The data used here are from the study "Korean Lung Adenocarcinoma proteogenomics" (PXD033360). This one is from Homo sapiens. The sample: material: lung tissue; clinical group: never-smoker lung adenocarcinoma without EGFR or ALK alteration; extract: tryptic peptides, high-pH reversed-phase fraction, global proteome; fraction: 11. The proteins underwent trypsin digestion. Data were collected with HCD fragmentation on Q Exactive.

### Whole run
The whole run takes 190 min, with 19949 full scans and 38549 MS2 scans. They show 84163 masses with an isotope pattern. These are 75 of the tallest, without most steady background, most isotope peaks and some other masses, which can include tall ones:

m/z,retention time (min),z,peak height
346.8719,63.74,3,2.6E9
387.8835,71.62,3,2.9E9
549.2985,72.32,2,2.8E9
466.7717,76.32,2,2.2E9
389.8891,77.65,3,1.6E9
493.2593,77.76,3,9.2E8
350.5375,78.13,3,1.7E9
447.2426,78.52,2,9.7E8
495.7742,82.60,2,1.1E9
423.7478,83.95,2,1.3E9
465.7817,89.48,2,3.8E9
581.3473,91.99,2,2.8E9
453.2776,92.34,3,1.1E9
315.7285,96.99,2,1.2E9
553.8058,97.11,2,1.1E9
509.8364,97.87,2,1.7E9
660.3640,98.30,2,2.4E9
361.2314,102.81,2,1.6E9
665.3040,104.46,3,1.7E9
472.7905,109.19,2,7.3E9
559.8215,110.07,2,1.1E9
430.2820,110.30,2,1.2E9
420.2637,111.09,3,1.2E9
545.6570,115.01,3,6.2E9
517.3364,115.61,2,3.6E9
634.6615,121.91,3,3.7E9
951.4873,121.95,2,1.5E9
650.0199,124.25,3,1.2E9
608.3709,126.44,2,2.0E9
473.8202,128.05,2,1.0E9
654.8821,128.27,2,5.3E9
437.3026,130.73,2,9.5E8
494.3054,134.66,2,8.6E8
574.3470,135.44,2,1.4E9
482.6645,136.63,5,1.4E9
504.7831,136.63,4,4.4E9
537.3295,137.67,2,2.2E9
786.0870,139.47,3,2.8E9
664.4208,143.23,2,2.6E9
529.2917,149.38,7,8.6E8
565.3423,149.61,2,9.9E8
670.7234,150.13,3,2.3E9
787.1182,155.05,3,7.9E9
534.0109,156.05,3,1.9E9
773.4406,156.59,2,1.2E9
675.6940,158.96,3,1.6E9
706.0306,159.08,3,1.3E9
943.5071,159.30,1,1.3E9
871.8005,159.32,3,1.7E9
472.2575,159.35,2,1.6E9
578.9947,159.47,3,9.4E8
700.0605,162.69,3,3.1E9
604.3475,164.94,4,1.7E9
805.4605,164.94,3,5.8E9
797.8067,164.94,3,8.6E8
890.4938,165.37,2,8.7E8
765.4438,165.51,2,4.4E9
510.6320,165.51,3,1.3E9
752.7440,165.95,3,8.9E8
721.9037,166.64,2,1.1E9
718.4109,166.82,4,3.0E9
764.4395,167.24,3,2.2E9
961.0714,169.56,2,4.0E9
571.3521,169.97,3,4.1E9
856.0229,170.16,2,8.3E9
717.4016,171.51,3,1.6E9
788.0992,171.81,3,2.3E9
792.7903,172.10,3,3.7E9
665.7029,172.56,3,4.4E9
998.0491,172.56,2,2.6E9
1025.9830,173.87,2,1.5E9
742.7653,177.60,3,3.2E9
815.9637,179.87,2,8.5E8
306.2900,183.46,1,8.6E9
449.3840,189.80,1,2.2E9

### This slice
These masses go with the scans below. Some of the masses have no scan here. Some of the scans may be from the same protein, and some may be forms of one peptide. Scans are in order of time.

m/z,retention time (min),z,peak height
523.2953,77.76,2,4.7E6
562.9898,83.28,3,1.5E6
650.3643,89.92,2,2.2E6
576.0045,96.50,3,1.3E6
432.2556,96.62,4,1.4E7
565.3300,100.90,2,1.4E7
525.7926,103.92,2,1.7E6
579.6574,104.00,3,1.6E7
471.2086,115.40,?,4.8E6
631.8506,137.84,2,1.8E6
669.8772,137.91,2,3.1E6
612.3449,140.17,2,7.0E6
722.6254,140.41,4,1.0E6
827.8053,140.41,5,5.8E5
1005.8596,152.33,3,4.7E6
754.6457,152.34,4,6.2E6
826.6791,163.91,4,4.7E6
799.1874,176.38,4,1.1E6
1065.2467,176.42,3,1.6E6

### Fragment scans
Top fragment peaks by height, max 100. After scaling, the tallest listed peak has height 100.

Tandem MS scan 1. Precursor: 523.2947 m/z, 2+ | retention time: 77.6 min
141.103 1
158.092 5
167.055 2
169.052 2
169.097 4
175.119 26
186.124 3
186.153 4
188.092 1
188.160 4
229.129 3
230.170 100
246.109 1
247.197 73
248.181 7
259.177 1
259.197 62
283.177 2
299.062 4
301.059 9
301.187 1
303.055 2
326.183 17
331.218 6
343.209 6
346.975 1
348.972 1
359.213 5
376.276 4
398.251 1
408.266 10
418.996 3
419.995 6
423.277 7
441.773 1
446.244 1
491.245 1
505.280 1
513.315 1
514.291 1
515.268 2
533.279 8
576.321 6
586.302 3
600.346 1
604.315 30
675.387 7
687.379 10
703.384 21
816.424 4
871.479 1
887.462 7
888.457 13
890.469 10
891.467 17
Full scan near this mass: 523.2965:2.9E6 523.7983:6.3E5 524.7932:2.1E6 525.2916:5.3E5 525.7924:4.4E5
Proposed sequence: [TMT6plex]-ESSAVPAR, very strong
Protein: GRIP1-associated protein 1 (GRIPAP1, Q4V328)
Peak identities: y1 = 175.119 | y3 = 343.209 | y5 = 513.315 | y6 = 600.346 | y7 = 687.379 | b1 = 359.213 | b2 = 446.244 | b3 = 533.279 | b4 = 604.315 | b5 = 703.384 | b7 = 871.479 | y1-NH3 = 158.092 | y2-NH3 = 229.129 | y3-NH3 = 326.183 | b3-H2O = 515.268 | b4-H2O = 586.302 | a1 = 331.218 | a3 = 505.280 | a4 = 576.321 | a5 = 675.387 | precursor-H2O^2 = 514.291 | internal SSA = 246.109 | intact tag = 230.170

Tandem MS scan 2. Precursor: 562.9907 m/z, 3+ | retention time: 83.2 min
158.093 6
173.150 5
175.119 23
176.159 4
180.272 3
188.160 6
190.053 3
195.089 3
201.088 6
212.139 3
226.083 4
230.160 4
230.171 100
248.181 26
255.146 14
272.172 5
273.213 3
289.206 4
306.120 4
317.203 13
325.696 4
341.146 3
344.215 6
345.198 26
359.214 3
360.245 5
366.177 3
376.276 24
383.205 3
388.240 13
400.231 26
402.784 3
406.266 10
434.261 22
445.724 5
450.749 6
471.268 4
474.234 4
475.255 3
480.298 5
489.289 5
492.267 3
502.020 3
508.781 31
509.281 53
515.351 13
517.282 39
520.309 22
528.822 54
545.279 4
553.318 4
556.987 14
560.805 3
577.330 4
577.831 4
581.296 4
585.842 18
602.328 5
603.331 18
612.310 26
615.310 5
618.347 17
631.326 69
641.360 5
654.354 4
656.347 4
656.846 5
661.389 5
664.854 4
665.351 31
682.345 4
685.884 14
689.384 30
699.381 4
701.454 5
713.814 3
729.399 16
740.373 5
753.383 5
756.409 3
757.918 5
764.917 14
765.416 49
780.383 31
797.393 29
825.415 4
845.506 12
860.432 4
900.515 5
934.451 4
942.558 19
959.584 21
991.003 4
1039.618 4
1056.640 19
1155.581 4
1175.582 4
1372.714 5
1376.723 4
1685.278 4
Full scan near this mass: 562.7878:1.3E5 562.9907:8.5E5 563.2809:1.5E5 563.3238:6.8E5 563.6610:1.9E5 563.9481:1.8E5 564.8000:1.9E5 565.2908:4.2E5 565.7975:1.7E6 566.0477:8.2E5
Proposed sequence: [TMT6plex]-SAENPPSGSVRK[TMT6plex], very strong
Protein: Mortality factor 4-like protein 2 (MORF4L2, Q15014)
Peak identities: y1 = 376.276 | y7 = 959.584 | y7^2 = 480.298 | y8 = 1056.640 | y8^2 = 528.822 | y9^2 = 585.842 | y11^2 = 685.884 | b1 = 317.203 | b2 = 388.240 | b3 = 517.282 | b4 = 631.326 | b10 = 1155.581 | b11^2 = 656.347 | y2-NH3 = 515.351 | y4-NH3 = 701.454 | y6-NH3 = 845.506 | y7-NH3 = 942.558 | y8-NH3 = 1039.618 | y8-NH3^2 = 520.309 | y9-NH3^2 = 577.330 | y10-H2O^2 = 641.360 | a1 = 289.206 | a2 = 360.245 | a3 = 489.289 | a4 = 603.331 | precursor-H2O^3 = 556.987 | internal ENP = 341.146 | internal GSVR = 400.231 | intact tag = 230.171 | y9-NH3^2 13C = 577.831 | b11^2 13C = 656.846

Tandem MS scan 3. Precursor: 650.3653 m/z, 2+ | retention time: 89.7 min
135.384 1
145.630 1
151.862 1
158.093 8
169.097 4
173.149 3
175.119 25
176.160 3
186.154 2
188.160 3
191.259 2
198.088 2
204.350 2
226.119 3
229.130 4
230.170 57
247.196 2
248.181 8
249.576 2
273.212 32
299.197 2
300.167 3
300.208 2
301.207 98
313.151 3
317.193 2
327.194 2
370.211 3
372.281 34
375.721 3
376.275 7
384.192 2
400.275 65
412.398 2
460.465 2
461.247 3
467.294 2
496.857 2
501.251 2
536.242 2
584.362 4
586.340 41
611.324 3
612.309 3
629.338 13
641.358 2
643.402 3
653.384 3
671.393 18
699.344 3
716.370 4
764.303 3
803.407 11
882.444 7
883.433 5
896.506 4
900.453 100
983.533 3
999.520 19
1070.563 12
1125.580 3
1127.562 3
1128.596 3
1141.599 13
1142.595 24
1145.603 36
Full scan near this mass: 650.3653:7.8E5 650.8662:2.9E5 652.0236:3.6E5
Proposed sequence: [TMT6plex]-AVPSSPAGSAAR, very strong
Protein: Coiled-coil domain-containing protein 117 (CCDC117, Q8IWD4)
Peak identities: y1 = 175.119 | y3 = 317.193 | y5 = 461.247 | y7 = 629.338 | y8 = 716.370 | y9 = 803.407 | y10 = 900.453 | y11 = 999.520 | b1 = 301.207 | b2 = 400.275 | b4 = 584.362 | b5 = 671.393 | b8 = 896.506 | b9 = 983.533 | y1-NH3 = 158.093 | y2-NH3 = 229.130 | y3-NH3 = 300.167 | y7-H2O = 611.324 | y7-NH3 = 612.309 | y8-NH3 = 699.344 | y10-H2O = 882.444 | y10-NH3 = 883.433 | b5-H2O = 653.384 | a1 = 273.212 | a2 = 372.281 | a5 = 643.402 | precursor-H2O^2 = 641.358 | internal PA = 169.097 | internal PAG = 226.119 | internal SPAG = 313.151 | intact tag = 230.170

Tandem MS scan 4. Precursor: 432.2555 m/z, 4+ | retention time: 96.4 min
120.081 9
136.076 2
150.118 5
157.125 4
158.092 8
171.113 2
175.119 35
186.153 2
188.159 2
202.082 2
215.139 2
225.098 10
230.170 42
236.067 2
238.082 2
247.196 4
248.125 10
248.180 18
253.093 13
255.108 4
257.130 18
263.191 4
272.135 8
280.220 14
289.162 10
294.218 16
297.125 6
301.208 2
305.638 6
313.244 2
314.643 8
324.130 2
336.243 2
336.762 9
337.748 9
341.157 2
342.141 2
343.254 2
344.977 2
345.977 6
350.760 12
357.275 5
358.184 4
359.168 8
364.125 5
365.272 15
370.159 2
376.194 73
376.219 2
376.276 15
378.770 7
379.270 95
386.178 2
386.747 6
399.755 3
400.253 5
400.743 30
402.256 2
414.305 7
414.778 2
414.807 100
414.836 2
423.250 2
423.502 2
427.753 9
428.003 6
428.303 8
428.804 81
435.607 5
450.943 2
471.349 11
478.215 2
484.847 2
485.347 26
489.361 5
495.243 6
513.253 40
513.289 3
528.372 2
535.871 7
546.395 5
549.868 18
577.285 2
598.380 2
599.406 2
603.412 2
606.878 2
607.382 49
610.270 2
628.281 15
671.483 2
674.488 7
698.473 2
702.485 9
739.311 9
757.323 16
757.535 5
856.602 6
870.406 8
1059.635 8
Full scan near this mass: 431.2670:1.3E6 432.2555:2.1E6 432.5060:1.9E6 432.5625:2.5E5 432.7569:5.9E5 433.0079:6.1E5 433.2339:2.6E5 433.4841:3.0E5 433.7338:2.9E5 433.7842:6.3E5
Proposed sequence: [TMT6plex]-K[TMT6plex]LGVIEDHSNR, very strong
Protein: Endoplasmin (HSP90B1, P14625) (or a close relative)
Peak identities: y1 = 175.119 | y2 = 289.162 | y3 = 376.194 | y4 = 513.253 | y4^2 = 257.130 | y5 = 628.281 | y5^2 = 314.643 | y6 = 757.323 | y7 = 870.406 | b1^2 = 294.218 | b2^2 = 350.760 | b3 = 757.535 | b3^2 = 379.270 | b4 = 856.602 | b4^2 = 428.804 | b5^2 = 485.347 | b6^2 = 549.868 | b7^2 = 607.382 | b8^3 = 450.943 | y1-NH3 = 158.092 | y2-NH3 = 272.135 | y3-H2O = 358.184 | y3-NH3 = 359.168 | y4-H2O = 495.243 | y4-H2O^2 = 248.125 | y5-H2O = 610.270 | y5-H2O^2 = 305.638 | y6-H2O = 739.311 | y6-H2O^2 = 370.159 | b7-H2O^2 = 598.380 | precursor-H2O^4 = 427.753 | precursor-NH3^4 = 428.003 | internal LG = 171.113 | internal SN = 202.082 | internal HS = 225.098 | internal DH = 253.093 | intact tag = 230.170

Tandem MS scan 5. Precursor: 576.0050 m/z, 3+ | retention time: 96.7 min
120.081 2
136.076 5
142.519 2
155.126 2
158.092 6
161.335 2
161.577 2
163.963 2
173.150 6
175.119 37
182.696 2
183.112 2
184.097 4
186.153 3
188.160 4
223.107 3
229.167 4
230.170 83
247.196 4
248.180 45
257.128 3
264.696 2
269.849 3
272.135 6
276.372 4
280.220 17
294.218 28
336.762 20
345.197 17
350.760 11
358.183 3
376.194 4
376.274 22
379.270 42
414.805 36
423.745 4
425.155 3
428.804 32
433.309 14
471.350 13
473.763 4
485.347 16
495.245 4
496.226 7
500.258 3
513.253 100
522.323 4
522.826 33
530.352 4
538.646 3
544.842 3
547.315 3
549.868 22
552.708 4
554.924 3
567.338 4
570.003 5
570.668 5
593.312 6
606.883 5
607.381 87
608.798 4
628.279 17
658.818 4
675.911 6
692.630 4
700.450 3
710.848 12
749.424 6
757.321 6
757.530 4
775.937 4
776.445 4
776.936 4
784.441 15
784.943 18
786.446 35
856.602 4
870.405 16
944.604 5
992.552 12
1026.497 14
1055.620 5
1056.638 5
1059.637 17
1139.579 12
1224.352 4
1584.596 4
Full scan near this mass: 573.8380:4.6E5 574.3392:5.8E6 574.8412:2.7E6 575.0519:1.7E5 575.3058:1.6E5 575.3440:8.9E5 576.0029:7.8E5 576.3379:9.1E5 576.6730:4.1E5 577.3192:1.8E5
Same neutral mass as scan 4, at another charge and at about the same time. Shared peaks include scan 4's b7^2, y1, y3, y4, y4^2, y5, y6 and y7.
Proposed sequence: [TMT6plex]-K[TMT6plex]LGVIEDHSNR, very strong
Protein: Endoplasmin (HSP90B1, P14625) (or a close relative)
Peak identities: y1 = 175.119 | y3 = 376.194 | y4 = 513.253 | y4^2 = 257.128 | y5 = 628.279 | y6 = 757.321 | y7 = 870.405 | y9 = 1026.497 | y10 = 1139.579 | b1^2 = 294.218 | b2^2 = 350.760 | b3 = 757.530 | b3^2 = 379.270 | b4 = 856.602 | b4^2 = 428.804 | b5^2 = 485.347 | b6^2 = 549.868 | b7^2 = 607.381 | b8^2 = 675.911 | b10^2 = 776.445 | y1-NH3 = 158.092 | y2-NH3 = 272.135 | y3-H2O = 358.183 | y4-H2O = 495.245 | y4-NH3 = 496.226 | precursor-H2O^3 = 570.003 | intact tag = 230.170

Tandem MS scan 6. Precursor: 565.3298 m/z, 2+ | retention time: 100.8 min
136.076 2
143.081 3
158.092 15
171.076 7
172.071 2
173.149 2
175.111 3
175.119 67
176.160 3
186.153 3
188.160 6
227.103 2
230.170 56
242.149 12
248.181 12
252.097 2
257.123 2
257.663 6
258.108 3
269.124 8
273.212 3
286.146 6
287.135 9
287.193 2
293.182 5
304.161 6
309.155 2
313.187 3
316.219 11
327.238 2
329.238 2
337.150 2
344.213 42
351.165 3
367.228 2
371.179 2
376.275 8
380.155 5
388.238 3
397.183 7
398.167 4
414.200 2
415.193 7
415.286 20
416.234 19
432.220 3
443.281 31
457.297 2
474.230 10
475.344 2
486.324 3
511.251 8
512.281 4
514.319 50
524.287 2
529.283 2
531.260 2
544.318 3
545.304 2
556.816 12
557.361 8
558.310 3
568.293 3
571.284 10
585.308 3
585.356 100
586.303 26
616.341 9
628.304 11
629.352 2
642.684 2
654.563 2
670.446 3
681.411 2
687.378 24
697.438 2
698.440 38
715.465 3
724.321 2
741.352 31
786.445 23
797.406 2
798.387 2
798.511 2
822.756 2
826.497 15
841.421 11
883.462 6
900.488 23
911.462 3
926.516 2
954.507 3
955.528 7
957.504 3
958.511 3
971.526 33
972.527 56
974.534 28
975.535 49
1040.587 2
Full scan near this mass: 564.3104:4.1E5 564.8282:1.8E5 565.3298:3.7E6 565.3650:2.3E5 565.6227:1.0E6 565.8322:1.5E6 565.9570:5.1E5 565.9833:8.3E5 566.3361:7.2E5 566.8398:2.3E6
Proposed sequence: [TMT6plex]-NVAALQER, very strong
Protein: GRIP1-associated protein 1 (GRIPAP1, Q4V328)
Peak identities: y1 = 175.119 | y2 = 304.161 | y3 = 432.220 | y4 = 545.304 | y5 = 616.341 | y6 = 687.378 | y7 = 786.445 | b1 = 344.213 | b2 = 443.281 | b3 = 514.319 | b4 = 585.356 | b5 = 698.440 | b6 = 826.497 | y1-NH3 = 158.092 | y2-NH3 = 287.135 | y3-NH3 = 415.193 | b5-NH3 = 681.411 | a1 = 316.219 | a2 = 415.286 | a3 = 486.324 | a4 = 557.361 | a5 = 670.446 | precursor-NH3^2 = 556.816 | internal AA = 143.081 | internal LQ = 242.149 | internal QE = 258.108 | internal ALQ = 313.187 | intact tag = 230.170

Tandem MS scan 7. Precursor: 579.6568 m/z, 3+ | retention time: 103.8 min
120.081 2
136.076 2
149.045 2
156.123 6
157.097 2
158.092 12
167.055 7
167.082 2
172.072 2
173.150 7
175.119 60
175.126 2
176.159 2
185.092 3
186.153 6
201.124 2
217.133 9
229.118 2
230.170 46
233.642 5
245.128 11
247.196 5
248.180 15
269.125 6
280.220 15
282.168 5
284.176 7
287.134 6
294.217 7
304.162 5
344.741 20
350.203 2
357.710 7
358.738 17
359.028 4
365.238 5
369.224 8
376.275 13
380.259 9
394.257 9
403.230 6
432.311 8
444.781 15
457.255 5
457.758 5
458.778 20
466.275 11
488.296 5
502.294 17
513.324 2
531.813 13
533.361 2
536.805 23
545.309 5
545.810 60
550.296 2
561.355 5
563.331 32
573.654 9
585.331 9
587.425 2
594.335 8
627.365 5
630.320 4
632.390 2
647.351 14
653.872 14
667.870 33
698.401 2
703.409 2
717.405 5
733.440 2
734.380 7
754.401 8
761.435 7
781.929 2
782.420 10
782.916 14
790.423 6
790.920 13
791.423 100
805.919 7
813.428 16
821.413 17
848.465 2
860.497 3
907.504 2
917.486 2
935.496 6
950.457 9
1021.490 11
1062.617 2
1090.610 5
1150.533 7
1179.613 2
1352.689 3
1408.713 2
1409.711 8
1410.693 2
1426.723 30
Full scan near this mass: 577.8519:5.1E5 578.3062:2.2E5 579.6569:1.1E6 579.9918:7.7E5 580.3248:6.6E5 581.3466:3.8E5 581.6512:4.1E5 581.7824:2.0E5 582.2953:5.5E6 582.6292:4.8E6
Proposed sequence: [TMT6plex]-K[TMT6plex]EAESSPFVER, very strong
Protein: Endoplasmin (HSP90B1, P14625)
Peak identities: y1 = 175.119 | y2 = 304.162 | y3 = 403.230 | y4 = 550.296 | y5 = 647.351 | y6 = 734.380 | y7 = 821.413 | y8 = 950.457 | y9 = 1021.490 | y10 = 1150.533 | b1 = 587.425 | b1^2 = 294.217 | b2^2 = 358.738 | b3^2 = 394.257 | b4^2 = 458.778 | b5^2 = 502.294 | b6 = 1090.610 | b6^2 = 545.810 | b7^2 = 594.335 | b8^2 = 667.870 | b9^2 = 717.405 | b10^2 = 781.929 | y1-NH3 = 158.092 | y2-NH3 = 287.134 | y5-NH3 = 630.320 | b6-H2O^2 = 536.805 | b7-H2O^2 = 585.331 | a6 = 1062.617 | precursor-H2O^3 = 573.654 | imm. F = 120.081 | intact tag = 230.170

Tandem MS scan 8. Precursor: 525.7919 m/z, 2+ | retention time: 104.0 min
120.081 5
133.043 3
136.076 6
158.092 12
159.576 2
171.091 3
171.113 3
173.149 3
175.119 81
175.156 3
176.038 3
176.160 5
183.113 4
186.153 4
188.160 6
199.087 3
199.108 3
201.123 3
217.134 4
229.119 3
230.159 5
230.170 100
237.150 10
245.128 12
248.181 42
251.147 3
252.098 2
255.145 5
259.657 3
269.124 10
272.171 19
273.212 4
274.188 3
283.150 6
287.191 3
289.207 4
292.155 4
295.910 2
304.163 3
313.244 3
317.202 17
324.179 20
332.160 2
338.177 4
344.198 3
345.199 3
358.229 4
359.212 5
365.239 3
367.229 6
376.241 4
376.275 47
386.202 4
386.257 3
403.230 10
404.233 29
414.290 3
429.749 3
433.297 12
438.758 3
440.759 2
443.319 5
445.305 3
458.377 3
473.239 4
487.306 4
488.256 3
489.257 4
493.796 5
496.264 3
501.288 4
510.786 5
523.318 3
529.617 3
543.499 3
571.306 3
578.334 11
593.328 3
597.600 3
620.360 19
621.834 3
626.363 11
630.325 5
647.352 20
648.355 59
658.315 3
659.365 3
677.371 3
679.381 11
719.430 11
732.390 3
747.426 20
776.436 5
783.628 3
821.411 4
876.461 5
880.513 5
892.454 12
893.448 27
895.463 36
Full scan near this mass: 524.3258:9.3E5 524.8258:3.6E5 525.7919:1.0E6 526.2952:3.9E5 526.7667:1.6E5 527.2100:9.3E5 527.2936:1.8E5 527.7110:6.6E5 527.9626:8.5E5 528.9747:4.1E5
Compared with scan 7, the neutral mass is about 686.38 Da lighter. The peaks in common include that scan's y1, y2, y3 and y5. Moved by the same mass: that scan's b6 to 404.233 (b2 here).
Proposed sequence: [TMT6plex]-SSPFVER, strong
Protein: Endoplasmin (HSP90B1, P14625)
Peak identities: y1 = 175.119 | y2 = 304.163 | y3 = 403.230 | y5 = 647.352 | y5^2 = 324.179 | b1 = 317.202 | b2 = 404.233 | b3 = 501.288 | b4 = 648.355 | b5 = 747.426 | b6 = 876.461 | y1-NH3 = 158.092 | y3-NH3 = 386.202 | y5-NH3 = 630.325 | a1 = 289.207 | a2 = 376.241 | a4 = 620.360 | a5 = 719.430 | internal SPF = 332.160 | internal PFV = 344.198 | internal PFVE = 473.239 | imm. F = 120.081 | intact tag = 230.170

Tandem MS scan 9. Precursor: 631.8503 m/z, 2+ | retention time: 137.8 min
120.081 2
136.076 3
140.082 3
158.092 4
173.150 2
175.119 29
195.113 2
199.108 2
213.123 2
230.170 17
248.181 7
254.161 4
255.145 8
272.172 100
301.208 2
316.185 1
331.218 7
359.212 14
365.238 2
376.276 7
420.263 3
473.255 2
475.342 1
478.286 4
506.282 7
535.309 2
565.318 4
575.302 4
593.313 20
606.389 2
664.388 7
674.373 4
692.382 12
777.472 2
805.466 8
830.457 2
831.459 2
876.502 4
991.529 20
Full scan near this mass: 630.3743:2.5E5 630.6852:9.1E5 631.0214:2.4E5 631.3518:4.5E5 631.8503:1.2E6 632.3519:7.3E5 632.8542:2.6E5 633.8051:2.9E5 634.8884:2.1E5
Proposed sequence: [TMT6plex]-EFSVIADPR, very strong
Protein: Endoplasmin (HSP90B1, P14625)
Peak identities: y1 = 175.119 | y2 = 272.172 | b1 = 359.212 | b2 = 506.282 | b3 = 593.313 | b4 = 692.382 | b5 = 805.466 | b6 = 876.502 | b7 = 991.529 | y1-NH3 = 158.092 | y2-H2O = 254.161 | y2-NH3 = 255.145 | b3-H2O = 575.302 | b4-H2O = 674.373 | a1 = 331.218 | a2 = 478.286 | a3 = 565.318 | a4 = 664.388 | a5 = 777.472 | imm. F = 120.081 | intact tag = 230.170

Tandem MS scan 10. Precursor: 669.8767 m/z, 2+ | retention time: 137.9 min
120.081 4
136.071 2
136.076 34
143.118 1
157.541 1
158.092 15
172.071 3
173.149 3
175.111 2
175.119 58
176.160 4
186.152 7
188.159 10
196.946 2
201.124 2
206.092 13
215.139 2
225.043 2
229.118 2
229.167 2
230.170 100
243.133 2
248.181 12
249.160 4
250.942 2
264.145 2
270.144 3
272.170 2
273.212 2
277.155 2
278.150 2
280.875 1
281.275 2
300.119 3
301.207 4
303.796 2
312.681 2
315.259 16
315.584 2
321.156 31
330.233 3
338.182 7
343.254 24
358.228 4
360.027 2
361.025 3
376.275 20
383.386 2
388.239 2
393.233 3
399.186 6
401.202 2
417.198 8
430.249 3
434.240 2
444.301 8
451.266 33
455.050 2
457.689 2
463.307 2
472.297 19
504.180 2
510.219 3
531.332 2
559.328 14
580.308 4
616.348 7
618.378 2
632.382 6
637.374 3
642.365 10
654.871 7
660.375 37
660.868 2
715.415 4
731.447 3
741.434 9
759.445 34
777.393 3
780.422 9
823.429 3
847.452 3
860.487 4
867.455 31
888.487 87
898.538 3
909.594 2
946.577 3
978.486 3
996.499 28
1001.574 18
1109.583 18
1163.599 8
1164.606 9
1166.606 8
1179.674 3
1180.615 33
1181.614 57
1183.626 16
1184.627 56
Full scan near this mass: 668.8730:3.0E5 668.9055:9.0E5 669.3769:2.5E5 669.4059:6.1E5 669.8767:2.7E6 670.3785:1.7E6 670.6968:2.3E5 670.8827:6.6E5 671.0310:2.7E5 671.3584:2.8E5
Proposed sequence: [TMT6plex]-LESTVEIYR, very strong
Protein: Protein Hook homolog 1 (HOOK1, Q9UJC3)
Peak identities: y1 = 175.119 | y2 = 338.182 | y3 = 451.266 | y4 = 580.308 | y6 = 780.422 | y7 = 867.455 | y8 = 996.499 | b1 = 343.254 | b2 = 472.297 | b3 = 559.328 | b4 = 660.375 | b5 = 759.445 | b6 = 888.487 | b7 = 1001.574 | y1-NH3 = 158.092 | y2-NH3 = 321.156 | y8-H2O = 978.486 | b4-H2O = 642.365 | b5-H2O = 741.434 | a1 = 315.259 | a2 = 444.301 | a3 = 531.332 | a4 = 632.382 | a5 = 731.447 | a6 = 860.487 | precursor-H2O^2 = 660.868 | internal TV = 201.124 | internal EI-CO = 215.139 | internal VE = 229.118 | internal EI = 243.133 | internal IY-CO = 249.160 | internal IY = 277.155 | internal ESTV = 417.198 | imm. Y = 136.076 | intact tag = 230.170

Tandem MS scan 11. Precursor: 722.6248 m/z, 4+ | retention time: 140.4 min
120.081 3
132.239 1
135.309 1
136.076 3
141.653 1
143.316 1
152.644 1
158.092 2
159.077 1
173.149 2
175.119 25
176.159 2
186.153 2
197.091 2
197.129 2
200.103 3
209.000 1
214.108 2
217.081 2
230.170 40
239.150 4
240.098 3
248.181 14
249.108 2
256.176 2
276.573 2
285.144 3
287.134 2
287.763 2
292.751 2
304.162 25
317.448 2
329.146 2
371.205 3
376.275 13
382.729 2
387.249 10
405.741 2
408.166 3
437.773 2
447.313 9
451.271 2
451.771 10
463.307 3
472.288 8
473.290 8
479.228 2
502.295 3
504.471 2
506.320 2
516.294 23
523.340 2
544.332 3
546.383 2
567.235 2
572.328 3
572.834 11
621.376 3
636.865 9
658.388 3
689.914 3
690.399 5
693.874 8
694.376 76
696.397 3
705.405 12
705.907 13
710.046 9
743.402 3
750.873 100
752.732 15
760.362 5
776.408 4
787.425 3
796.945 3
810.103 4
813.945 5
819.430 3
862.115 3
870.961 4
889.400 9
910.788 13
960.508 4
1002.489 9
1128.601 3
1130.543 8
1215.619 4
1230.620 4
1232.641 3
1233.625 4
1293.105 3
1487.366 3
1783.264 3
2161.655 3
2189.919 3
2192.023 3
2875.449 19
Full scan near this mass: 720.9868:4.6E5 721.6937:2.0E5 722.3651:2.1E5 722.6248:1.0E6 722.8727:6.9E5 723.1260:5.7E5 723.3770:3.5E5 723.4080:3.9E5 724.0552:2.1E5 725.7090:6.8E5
Proposed sequence: [TMT6plex]-GK[TMT6plex]EEELQDVRDQLEQAQEER, very strong
Protein: GRIP1-associated protein 1 (GRIPAP1, Q4V328)
Peak identities: y1 = 175.119 | y2 = 304.162 | y6 = 760.362 | y7 = 889.400 | y8 = 1002.489 | y9 = 1130.543 | y12^2 = 750.873 | b3^2 = 387.249 | b4^2 = 451.771 | b5^2 = 516.294 | b6^2 = 572.834 | b7^2 = 636.865 | b8^2 = 694.376 | b14^3 = 710.046 | b15^2 = 1128.601 | b15^3 = 752.732 | b16^3 = 776.408 | b18^3 = 862.115 | y1-NH3 = 158.092 | y2-NH3 = 287.134 | b11-NH3^2 = 870.961 | internal QA = 200.103 | internal VR = 256.176 | internal EQA = 329.146 | internal DVR = 371.205 | intact tag = 230.170

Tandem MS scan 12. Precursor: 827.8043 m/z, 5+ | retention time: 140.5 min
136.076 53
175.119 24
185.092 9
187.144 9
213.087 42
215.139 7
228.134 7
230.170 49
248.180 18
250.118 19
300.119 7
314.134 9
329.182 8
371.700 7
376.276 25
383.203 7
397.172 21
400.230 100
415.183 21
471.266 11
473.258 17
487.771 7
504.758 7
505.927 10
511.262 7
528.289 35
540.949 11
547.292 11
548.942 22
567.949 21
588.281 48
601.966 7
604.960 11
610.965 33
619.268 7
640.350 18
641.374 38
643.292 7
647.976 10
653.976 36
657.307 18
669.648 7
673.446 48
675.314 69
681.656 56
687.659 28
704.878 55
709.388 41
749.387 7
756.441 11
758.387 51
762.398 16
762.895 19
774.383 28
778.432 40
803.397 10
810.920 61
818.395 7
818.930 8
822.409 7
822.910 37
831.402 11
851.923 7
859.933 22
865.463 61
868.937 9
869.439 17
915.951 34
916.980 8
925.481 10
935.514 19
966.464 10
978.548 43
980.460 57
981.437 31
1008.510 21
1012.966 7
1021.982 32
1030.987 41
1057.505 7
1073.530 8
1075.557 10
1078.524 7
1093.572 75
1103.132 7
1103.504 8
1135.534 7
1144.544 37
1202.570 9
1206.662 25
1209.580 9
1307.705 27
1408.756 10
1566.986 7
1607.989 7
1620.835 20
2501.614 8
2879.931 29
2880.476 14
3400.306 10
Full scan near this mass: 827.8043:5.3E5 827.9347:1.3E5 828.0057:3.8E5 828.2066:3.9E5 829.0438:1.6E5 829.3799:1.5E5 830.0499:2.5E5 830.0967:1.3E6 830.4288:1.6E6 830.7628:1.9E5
Proposed sequence: [TMT6plex]-DQDSVGEM[Oxidation]K[TMT6plex]DEGEETLNYPDTTIDLSHLQPQR, very strong
Protein: Ribosome quality control complex subunit NEMF (NEMF, O60524)
Peak identities: y1 = 175.119 | y3 = 400.230 | y4 = 528.289 | y5 = 641.374 | y6 = 778.432 | y7 = 865.463 | y8 = 978.548 | y9 = 1093.572 | y9^2 = 547.292 | y10 = 1206.662 | y11 = 1307.705 | y12 = 1408.756 | y12^2 = 704.878 | y13^2 = 762.398 | y14 = 1620.835 | y14^2 = 810.920 | y14^3 = 540.949 | b2 = 473.258 | b3 = 588.281 | b4 = 675.314 | b5 = 774.383 | b6 = 831.402 | y3-NH3 = 383.203 | y4-NH3 = 511.262 | y9-H2O = 1075.557 | b4-H2O = 657.307 | internal PD-CO = 185.092 | internal TL-CO = 187.144 | internal PD = 213.087 | internal TL = 215.139 | internal LN = 228.134 | internal PDT = 314.134 | internal TLN = 329.182 | internal PDTT = 415.183 | internal PDTTID = 643.292 | imm. Y = 136.076 | intact tag = 230.170 | y13^2 13C = 762.895

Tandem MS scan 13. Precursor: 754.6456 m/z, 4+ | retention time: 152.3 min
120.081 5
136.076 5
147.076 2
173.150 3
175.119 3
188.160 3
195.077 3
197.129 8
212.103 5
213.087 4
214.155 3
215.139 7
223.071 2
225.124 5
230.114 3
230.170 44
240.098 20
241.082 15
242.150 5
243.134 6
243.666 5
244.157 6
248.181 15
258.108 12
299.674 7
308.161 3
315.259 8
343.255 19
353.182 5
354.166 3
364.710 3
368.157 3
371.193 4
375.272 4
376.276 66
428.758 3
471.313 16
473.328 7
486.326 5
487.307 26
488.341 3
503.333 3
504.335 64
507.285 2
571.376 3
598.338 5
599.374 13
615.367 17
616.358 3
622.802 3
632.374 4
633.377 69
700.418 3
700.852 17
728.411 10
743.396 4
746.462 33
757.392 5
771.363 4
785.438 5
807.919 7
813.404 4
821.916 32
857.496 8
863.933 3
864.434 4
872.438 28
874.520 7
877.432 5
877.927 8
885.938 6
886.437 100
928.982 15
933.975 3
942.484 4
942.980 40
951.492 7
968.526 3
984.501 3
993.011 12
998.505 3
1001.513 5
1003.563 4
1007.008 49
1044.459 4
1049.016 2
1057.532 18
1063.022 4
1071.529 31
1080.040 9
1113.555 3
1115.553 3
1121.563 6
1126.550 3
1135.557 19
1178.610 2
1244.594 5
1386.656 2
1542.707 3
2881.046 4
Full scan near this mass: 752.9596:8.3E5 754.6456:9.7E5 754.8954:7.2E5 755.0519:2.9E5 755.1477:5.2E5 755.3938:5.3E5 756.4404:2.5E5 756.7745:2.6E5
Proposed sequence: [TMT6plex]-LQQEGSENERIEELQEQLEQK[TMT6plex], very strong
Protein: Protein Hook homolog 1 (HOOK1, Q9UJC3)
Peak identities: y1 = 376.276 | y2 = 504.335 | y3 = 633.377 | y4 = 746.462 | y5 = 874.520 | y6 = 1003.563 | b1 = 343.255 | b2 = 471.313 | b3 = 599.374 | b4 = 728.411 | b5 = 785.438 | b7 = 1001.513 | b8 = 1115.553 | b9 = 1244.594 | b10^2 = 700.852 | b11^2 = 757.392 | b12^2 = 821.916 | b13^2 = 886.437 | b14^2 = 942.980 | b15^2 = 1007.008 | b16^2 = 1071.529 | b17^2 = 1135.557 | y2-H2O = 486.326 | y2-NH3 = 487.307 | y2-NH3^2 = 244.157 | y3-H2O = 615.367 | y5-NH3 = 857.496 | y5-H2O^2 = 428.758 | b12-NH3^2 = 813.404 | b13-H2O^2 = 877.432 | b13-NH3^2 = 877.927 | b14-H2O^2 = 933.975 | b16-NH3^2 = 1063.022 | b17-H2O^2 = 1126.550 | a1 = 315.259 | a3 = 571.376 | a4 = 700.418 | internal LQ-CO = 214.155 | internal IE-CO = 215.139 | internal IE-H2O = 225.124 | internal QE-CO = 230.114 | internal QE-H2O = 240.098 | internal LQ = 242.150 | internal IE = 243.134 | internal QE = 258.108 | internal ELQ-H2O = 353.182 | internal ELQ = 371.193 | intact tag = 230.170

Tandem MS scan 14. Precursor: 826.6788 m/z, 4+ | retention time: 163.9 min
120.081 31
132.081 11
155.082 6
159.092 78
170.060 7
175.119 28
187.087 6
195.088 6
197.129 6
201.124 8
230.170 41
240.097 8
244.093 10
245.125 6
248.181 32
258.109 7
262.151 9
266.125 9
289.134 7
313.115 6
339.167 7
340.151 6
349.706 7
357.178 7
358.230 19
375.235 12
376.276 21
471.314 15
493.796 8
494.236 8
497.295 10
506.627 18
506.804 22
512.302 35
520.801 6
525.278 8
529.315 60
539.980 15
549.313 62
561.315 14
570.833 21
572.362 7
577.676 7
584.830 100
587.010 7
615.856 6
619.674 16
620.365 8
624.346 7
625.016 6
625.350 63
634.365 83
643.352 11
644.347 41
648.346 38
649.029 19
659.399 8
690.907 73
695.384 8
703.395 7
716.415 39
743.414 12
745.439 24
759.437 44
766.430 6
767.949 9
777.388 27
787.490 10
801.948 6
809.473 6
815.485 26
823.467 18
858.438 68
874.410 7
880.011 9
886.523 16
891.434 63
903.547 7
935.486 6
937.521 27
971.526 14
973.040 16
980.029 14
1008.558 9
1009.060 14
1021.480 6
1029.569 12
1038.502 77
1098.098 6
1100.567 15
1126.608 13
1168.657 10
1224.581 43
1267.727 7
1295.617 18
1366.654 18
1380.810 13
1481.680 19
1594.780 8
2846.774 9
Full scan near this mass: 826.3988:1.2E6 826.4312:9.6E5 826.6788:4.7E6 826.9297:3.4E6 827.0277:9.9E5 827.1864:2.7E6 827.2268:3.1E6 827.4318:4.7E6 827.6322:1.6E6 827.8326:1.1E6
Proposed sequence: [TMT6plex]-QLTSGVAM[Oxidation]AQVLHQIDAAWFNESWLSR, very strong
Protein: Protein Hook homolog 1 (HOOK1, Q9UJC3)
Peak identities: y1 = 175.119 | y2 = 262.151 | y3 = 375.235 | y4 = 561.315 | y5 = 648.346 | y6 = 777.388 | y7 = 891.434 | y8 = 1038.502 | y9 = 1224.581 | y10 = 1295.617 | y11 = 1366.654 | y12 = 1481.680 | y13 = 1594.780 | b1 = 358.230 | b2 = 471.314 | b3 = 572.362 | b4 = 659.399 | b5 = 716.415 | b6 = 815.485 | b7 = 886.523 | y2-NH3 = 245.125 | y7-NH3 = 874.410 | y8-NH3 = 1021.480 | b10-CH4SO = 1168.657 | b11-CH4SO = 1267.727 | b12-CH4SO = 1380.810 | a6 = 787.490 | internal DAA = 258.109 | internal QID = 357.178 | internal HQID = 494.236 | imm. F = 120.081 | imm. W = 159.092 | intact tag = 230.170

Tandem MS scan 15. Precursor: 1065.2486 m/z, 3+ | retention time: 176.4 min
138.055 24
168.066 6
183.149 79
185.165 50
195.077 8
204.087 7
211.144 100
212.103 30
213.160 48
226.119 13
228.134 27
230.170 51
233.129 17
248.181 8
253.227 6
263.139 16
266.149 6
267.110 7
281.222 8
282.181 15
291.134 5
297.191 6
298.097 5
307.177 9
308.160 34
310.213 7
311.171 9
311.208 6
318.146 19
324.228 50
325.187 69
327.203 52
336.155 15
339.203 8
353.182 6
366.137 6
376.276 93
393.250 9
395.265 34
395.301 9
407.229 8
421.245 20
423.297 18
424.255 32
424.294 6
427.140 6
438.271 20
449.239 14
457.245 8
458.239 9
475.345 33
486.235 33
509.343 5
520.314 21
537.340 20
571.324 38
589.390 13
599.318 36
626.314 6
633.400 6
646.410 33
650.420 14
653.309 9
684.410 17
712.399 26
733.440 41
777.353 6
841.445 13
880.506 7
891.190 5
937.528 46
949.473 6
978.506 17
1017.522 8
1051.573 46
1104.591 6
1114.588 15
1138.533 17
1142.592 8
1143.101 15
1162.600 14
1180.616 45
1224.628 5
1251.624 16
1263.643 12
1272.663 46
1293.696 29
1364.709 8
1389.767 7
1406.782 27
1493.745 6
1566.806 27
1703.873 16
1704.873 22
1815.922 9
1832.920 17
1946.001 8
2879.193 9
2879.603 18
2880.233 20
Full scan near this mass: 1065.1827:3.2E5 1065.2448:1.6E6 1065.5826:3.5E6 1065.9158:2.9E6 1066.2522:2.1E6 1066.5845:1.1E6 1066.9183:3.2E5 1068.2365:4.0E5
Proposed sequence: VLNPLLPYGPALIEHC[Carbamidomethyl]LLENGFSGNVK[TMT6plex], very strong
Protein: Ribosome quality control complex subunit NEMF (NEMF, O60524)
Peak identities: y1 = 376.276 | y2 = 475.345 | y3 = 589.390 | y4 = 646.410 | y5 = 733.440 | y6 = 880.506 | y7 = 937.528 | y8 = 1051.573 | y9 = 1180.616 | y10 = 1293.696 | y11 = 1406.782 | y12 = 1566.806 | y13 = 1703.873 | y14 = 1832.920 | y15 = 1946.001 | y19^2 = 1142.592 | y21^2 = 1272.663 | b2 = 213.160 | b3 = 327.203 | b4 = 424.255 | b5 = 537.340 | b6 = 650.420 | y9-H2O = 1162.600 | y11-NH3 = 1389.767 | y21-H2O^2 = 1263.643 | b4-NH3 = 407.229 | b5-NH3 = 520.314 | b6-NH3 = 633.400 | a2 = 185.165 | a5 = 509.343 | internal PL-CO = 183.149 | internal PL = 211.144 | internal NP = 212.103 | internal GPA = 226.119 | internal LN = 228.134 | internal EH = 267.110 | internal PAL = 282.181 | internal HC[Carbamidomethyl] = 298.097 | internal PYG = 318.146 | internal PLL = 324.228 | internal LNP = 325.187 | internal GPAL = 339.203 | internal PALI = 395.265 | internal EHC[Carbamidomethyl] = 427.140 | internal LNPL = 438.271 | internal PYGPA = 486.235 | internal PYGPAL = 599.318 | intact tag = 230.170 | y19^2 13C = 1143.101 | y13 13C = 1704.873

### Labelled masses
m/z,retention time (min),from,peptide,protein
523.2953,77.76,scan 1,[TMT6plex]-ESSAVPAR,GRIPAP1
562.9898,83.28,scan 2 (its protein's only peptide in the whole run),[TMT6plex]-SAENPPSGSVRK[TMT6plex],MORF4L2 (rests on one peptide)
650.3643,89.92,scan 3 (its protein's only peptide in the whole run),[TMT6plex]-AVPSSPAGSAAR,CCDC117 (rests on one peptide)
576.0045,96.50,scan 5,[TMT6plex]-K[TMT6plex]LGVIEDHSNR,HSP90B1 (or a close relative)
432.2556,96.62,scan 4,[TMT6plex]-K[TMT6plex]LGVIEDHSNR,HSP90B1 (or a close relative)
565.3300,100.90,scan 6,[TMT6plex]-NVAALQER,GRIPAP1
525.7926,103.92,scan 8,[TMT6plex]-SSPFVER,HSP90B1
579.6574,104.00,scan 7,[TMT6plex]-K[TMT6plex]EAESSPFVER,HSP90B1
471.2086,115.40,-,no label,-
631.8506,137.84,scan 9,[TMT6plex]-EFSVIADPR,HSP90B1
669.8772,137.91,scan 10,[TMT6plex]-LESTVEIYR,HOOK1
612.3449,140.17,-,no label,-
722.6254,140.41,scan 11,[TMT6plex]-GK[TMT6plex]EEELQDVRDQLEQAQEER,GRIPAP1
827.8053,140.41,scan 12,[TMT6plex]-DQDSVGEM[Oxidation]K[TMT6plex]DEGEETLNYPDTTIDLSHLQPQR,NEMF
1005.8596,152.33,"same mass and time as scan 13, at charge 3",[TMT6plex]-LQQEGSENERIEELQEQLEQK[TMT6plex],HOOK1
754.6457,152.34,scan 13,[TMT6plex]-LQQEGSENERIEELQEQLEQK[TMT6plex],HOOK1
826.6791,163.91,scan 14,[TMT6plex]-QLTSGVAM[Oxidation]AQVLHQIDAAWFNESWLSR,HOOK1
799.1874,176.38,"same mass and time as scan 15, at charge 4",VLNPLLPYGPALIEHC[Carbamidomethyl]LLENGFSGNVK[TMT6plex],NEMF
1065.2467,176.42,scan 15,VLNPLLPYGPALIEHC[Carbamidomethyl]LLENGFSGNVK[TMT6plex],NEMF

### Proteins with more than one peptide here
- Scans 1, 6 and 11: 3 peptides of GRIP1-associated protein 1 (GRIPAP1, Q4V328). These scans cover residues 150-157, 560-579 and 680-687 of its 841 residues.
- Scans 4, 5, 7, 8 and 9: 4 peptides of Endoplasmin (HSP90B1, P14625). These scans cover residues 229-237, 493-503 and 547-557 of its 803 residues. 1 of the peptides could also come from a close relative.
- Scans 10, 13 and 14: 3 peptides of Protein Hook homolog 1 (HOOK1, Q9UJC3). These scans cover residues 36-62, 319-327 and 479-499 of its 728 residues.
- Scans 12 and 15: 2 peptides of Ribosome quality control complex subunit NEMF (NEMF, O60524). These scans cover residues 186-212 and 760-791 of its 1076 residues.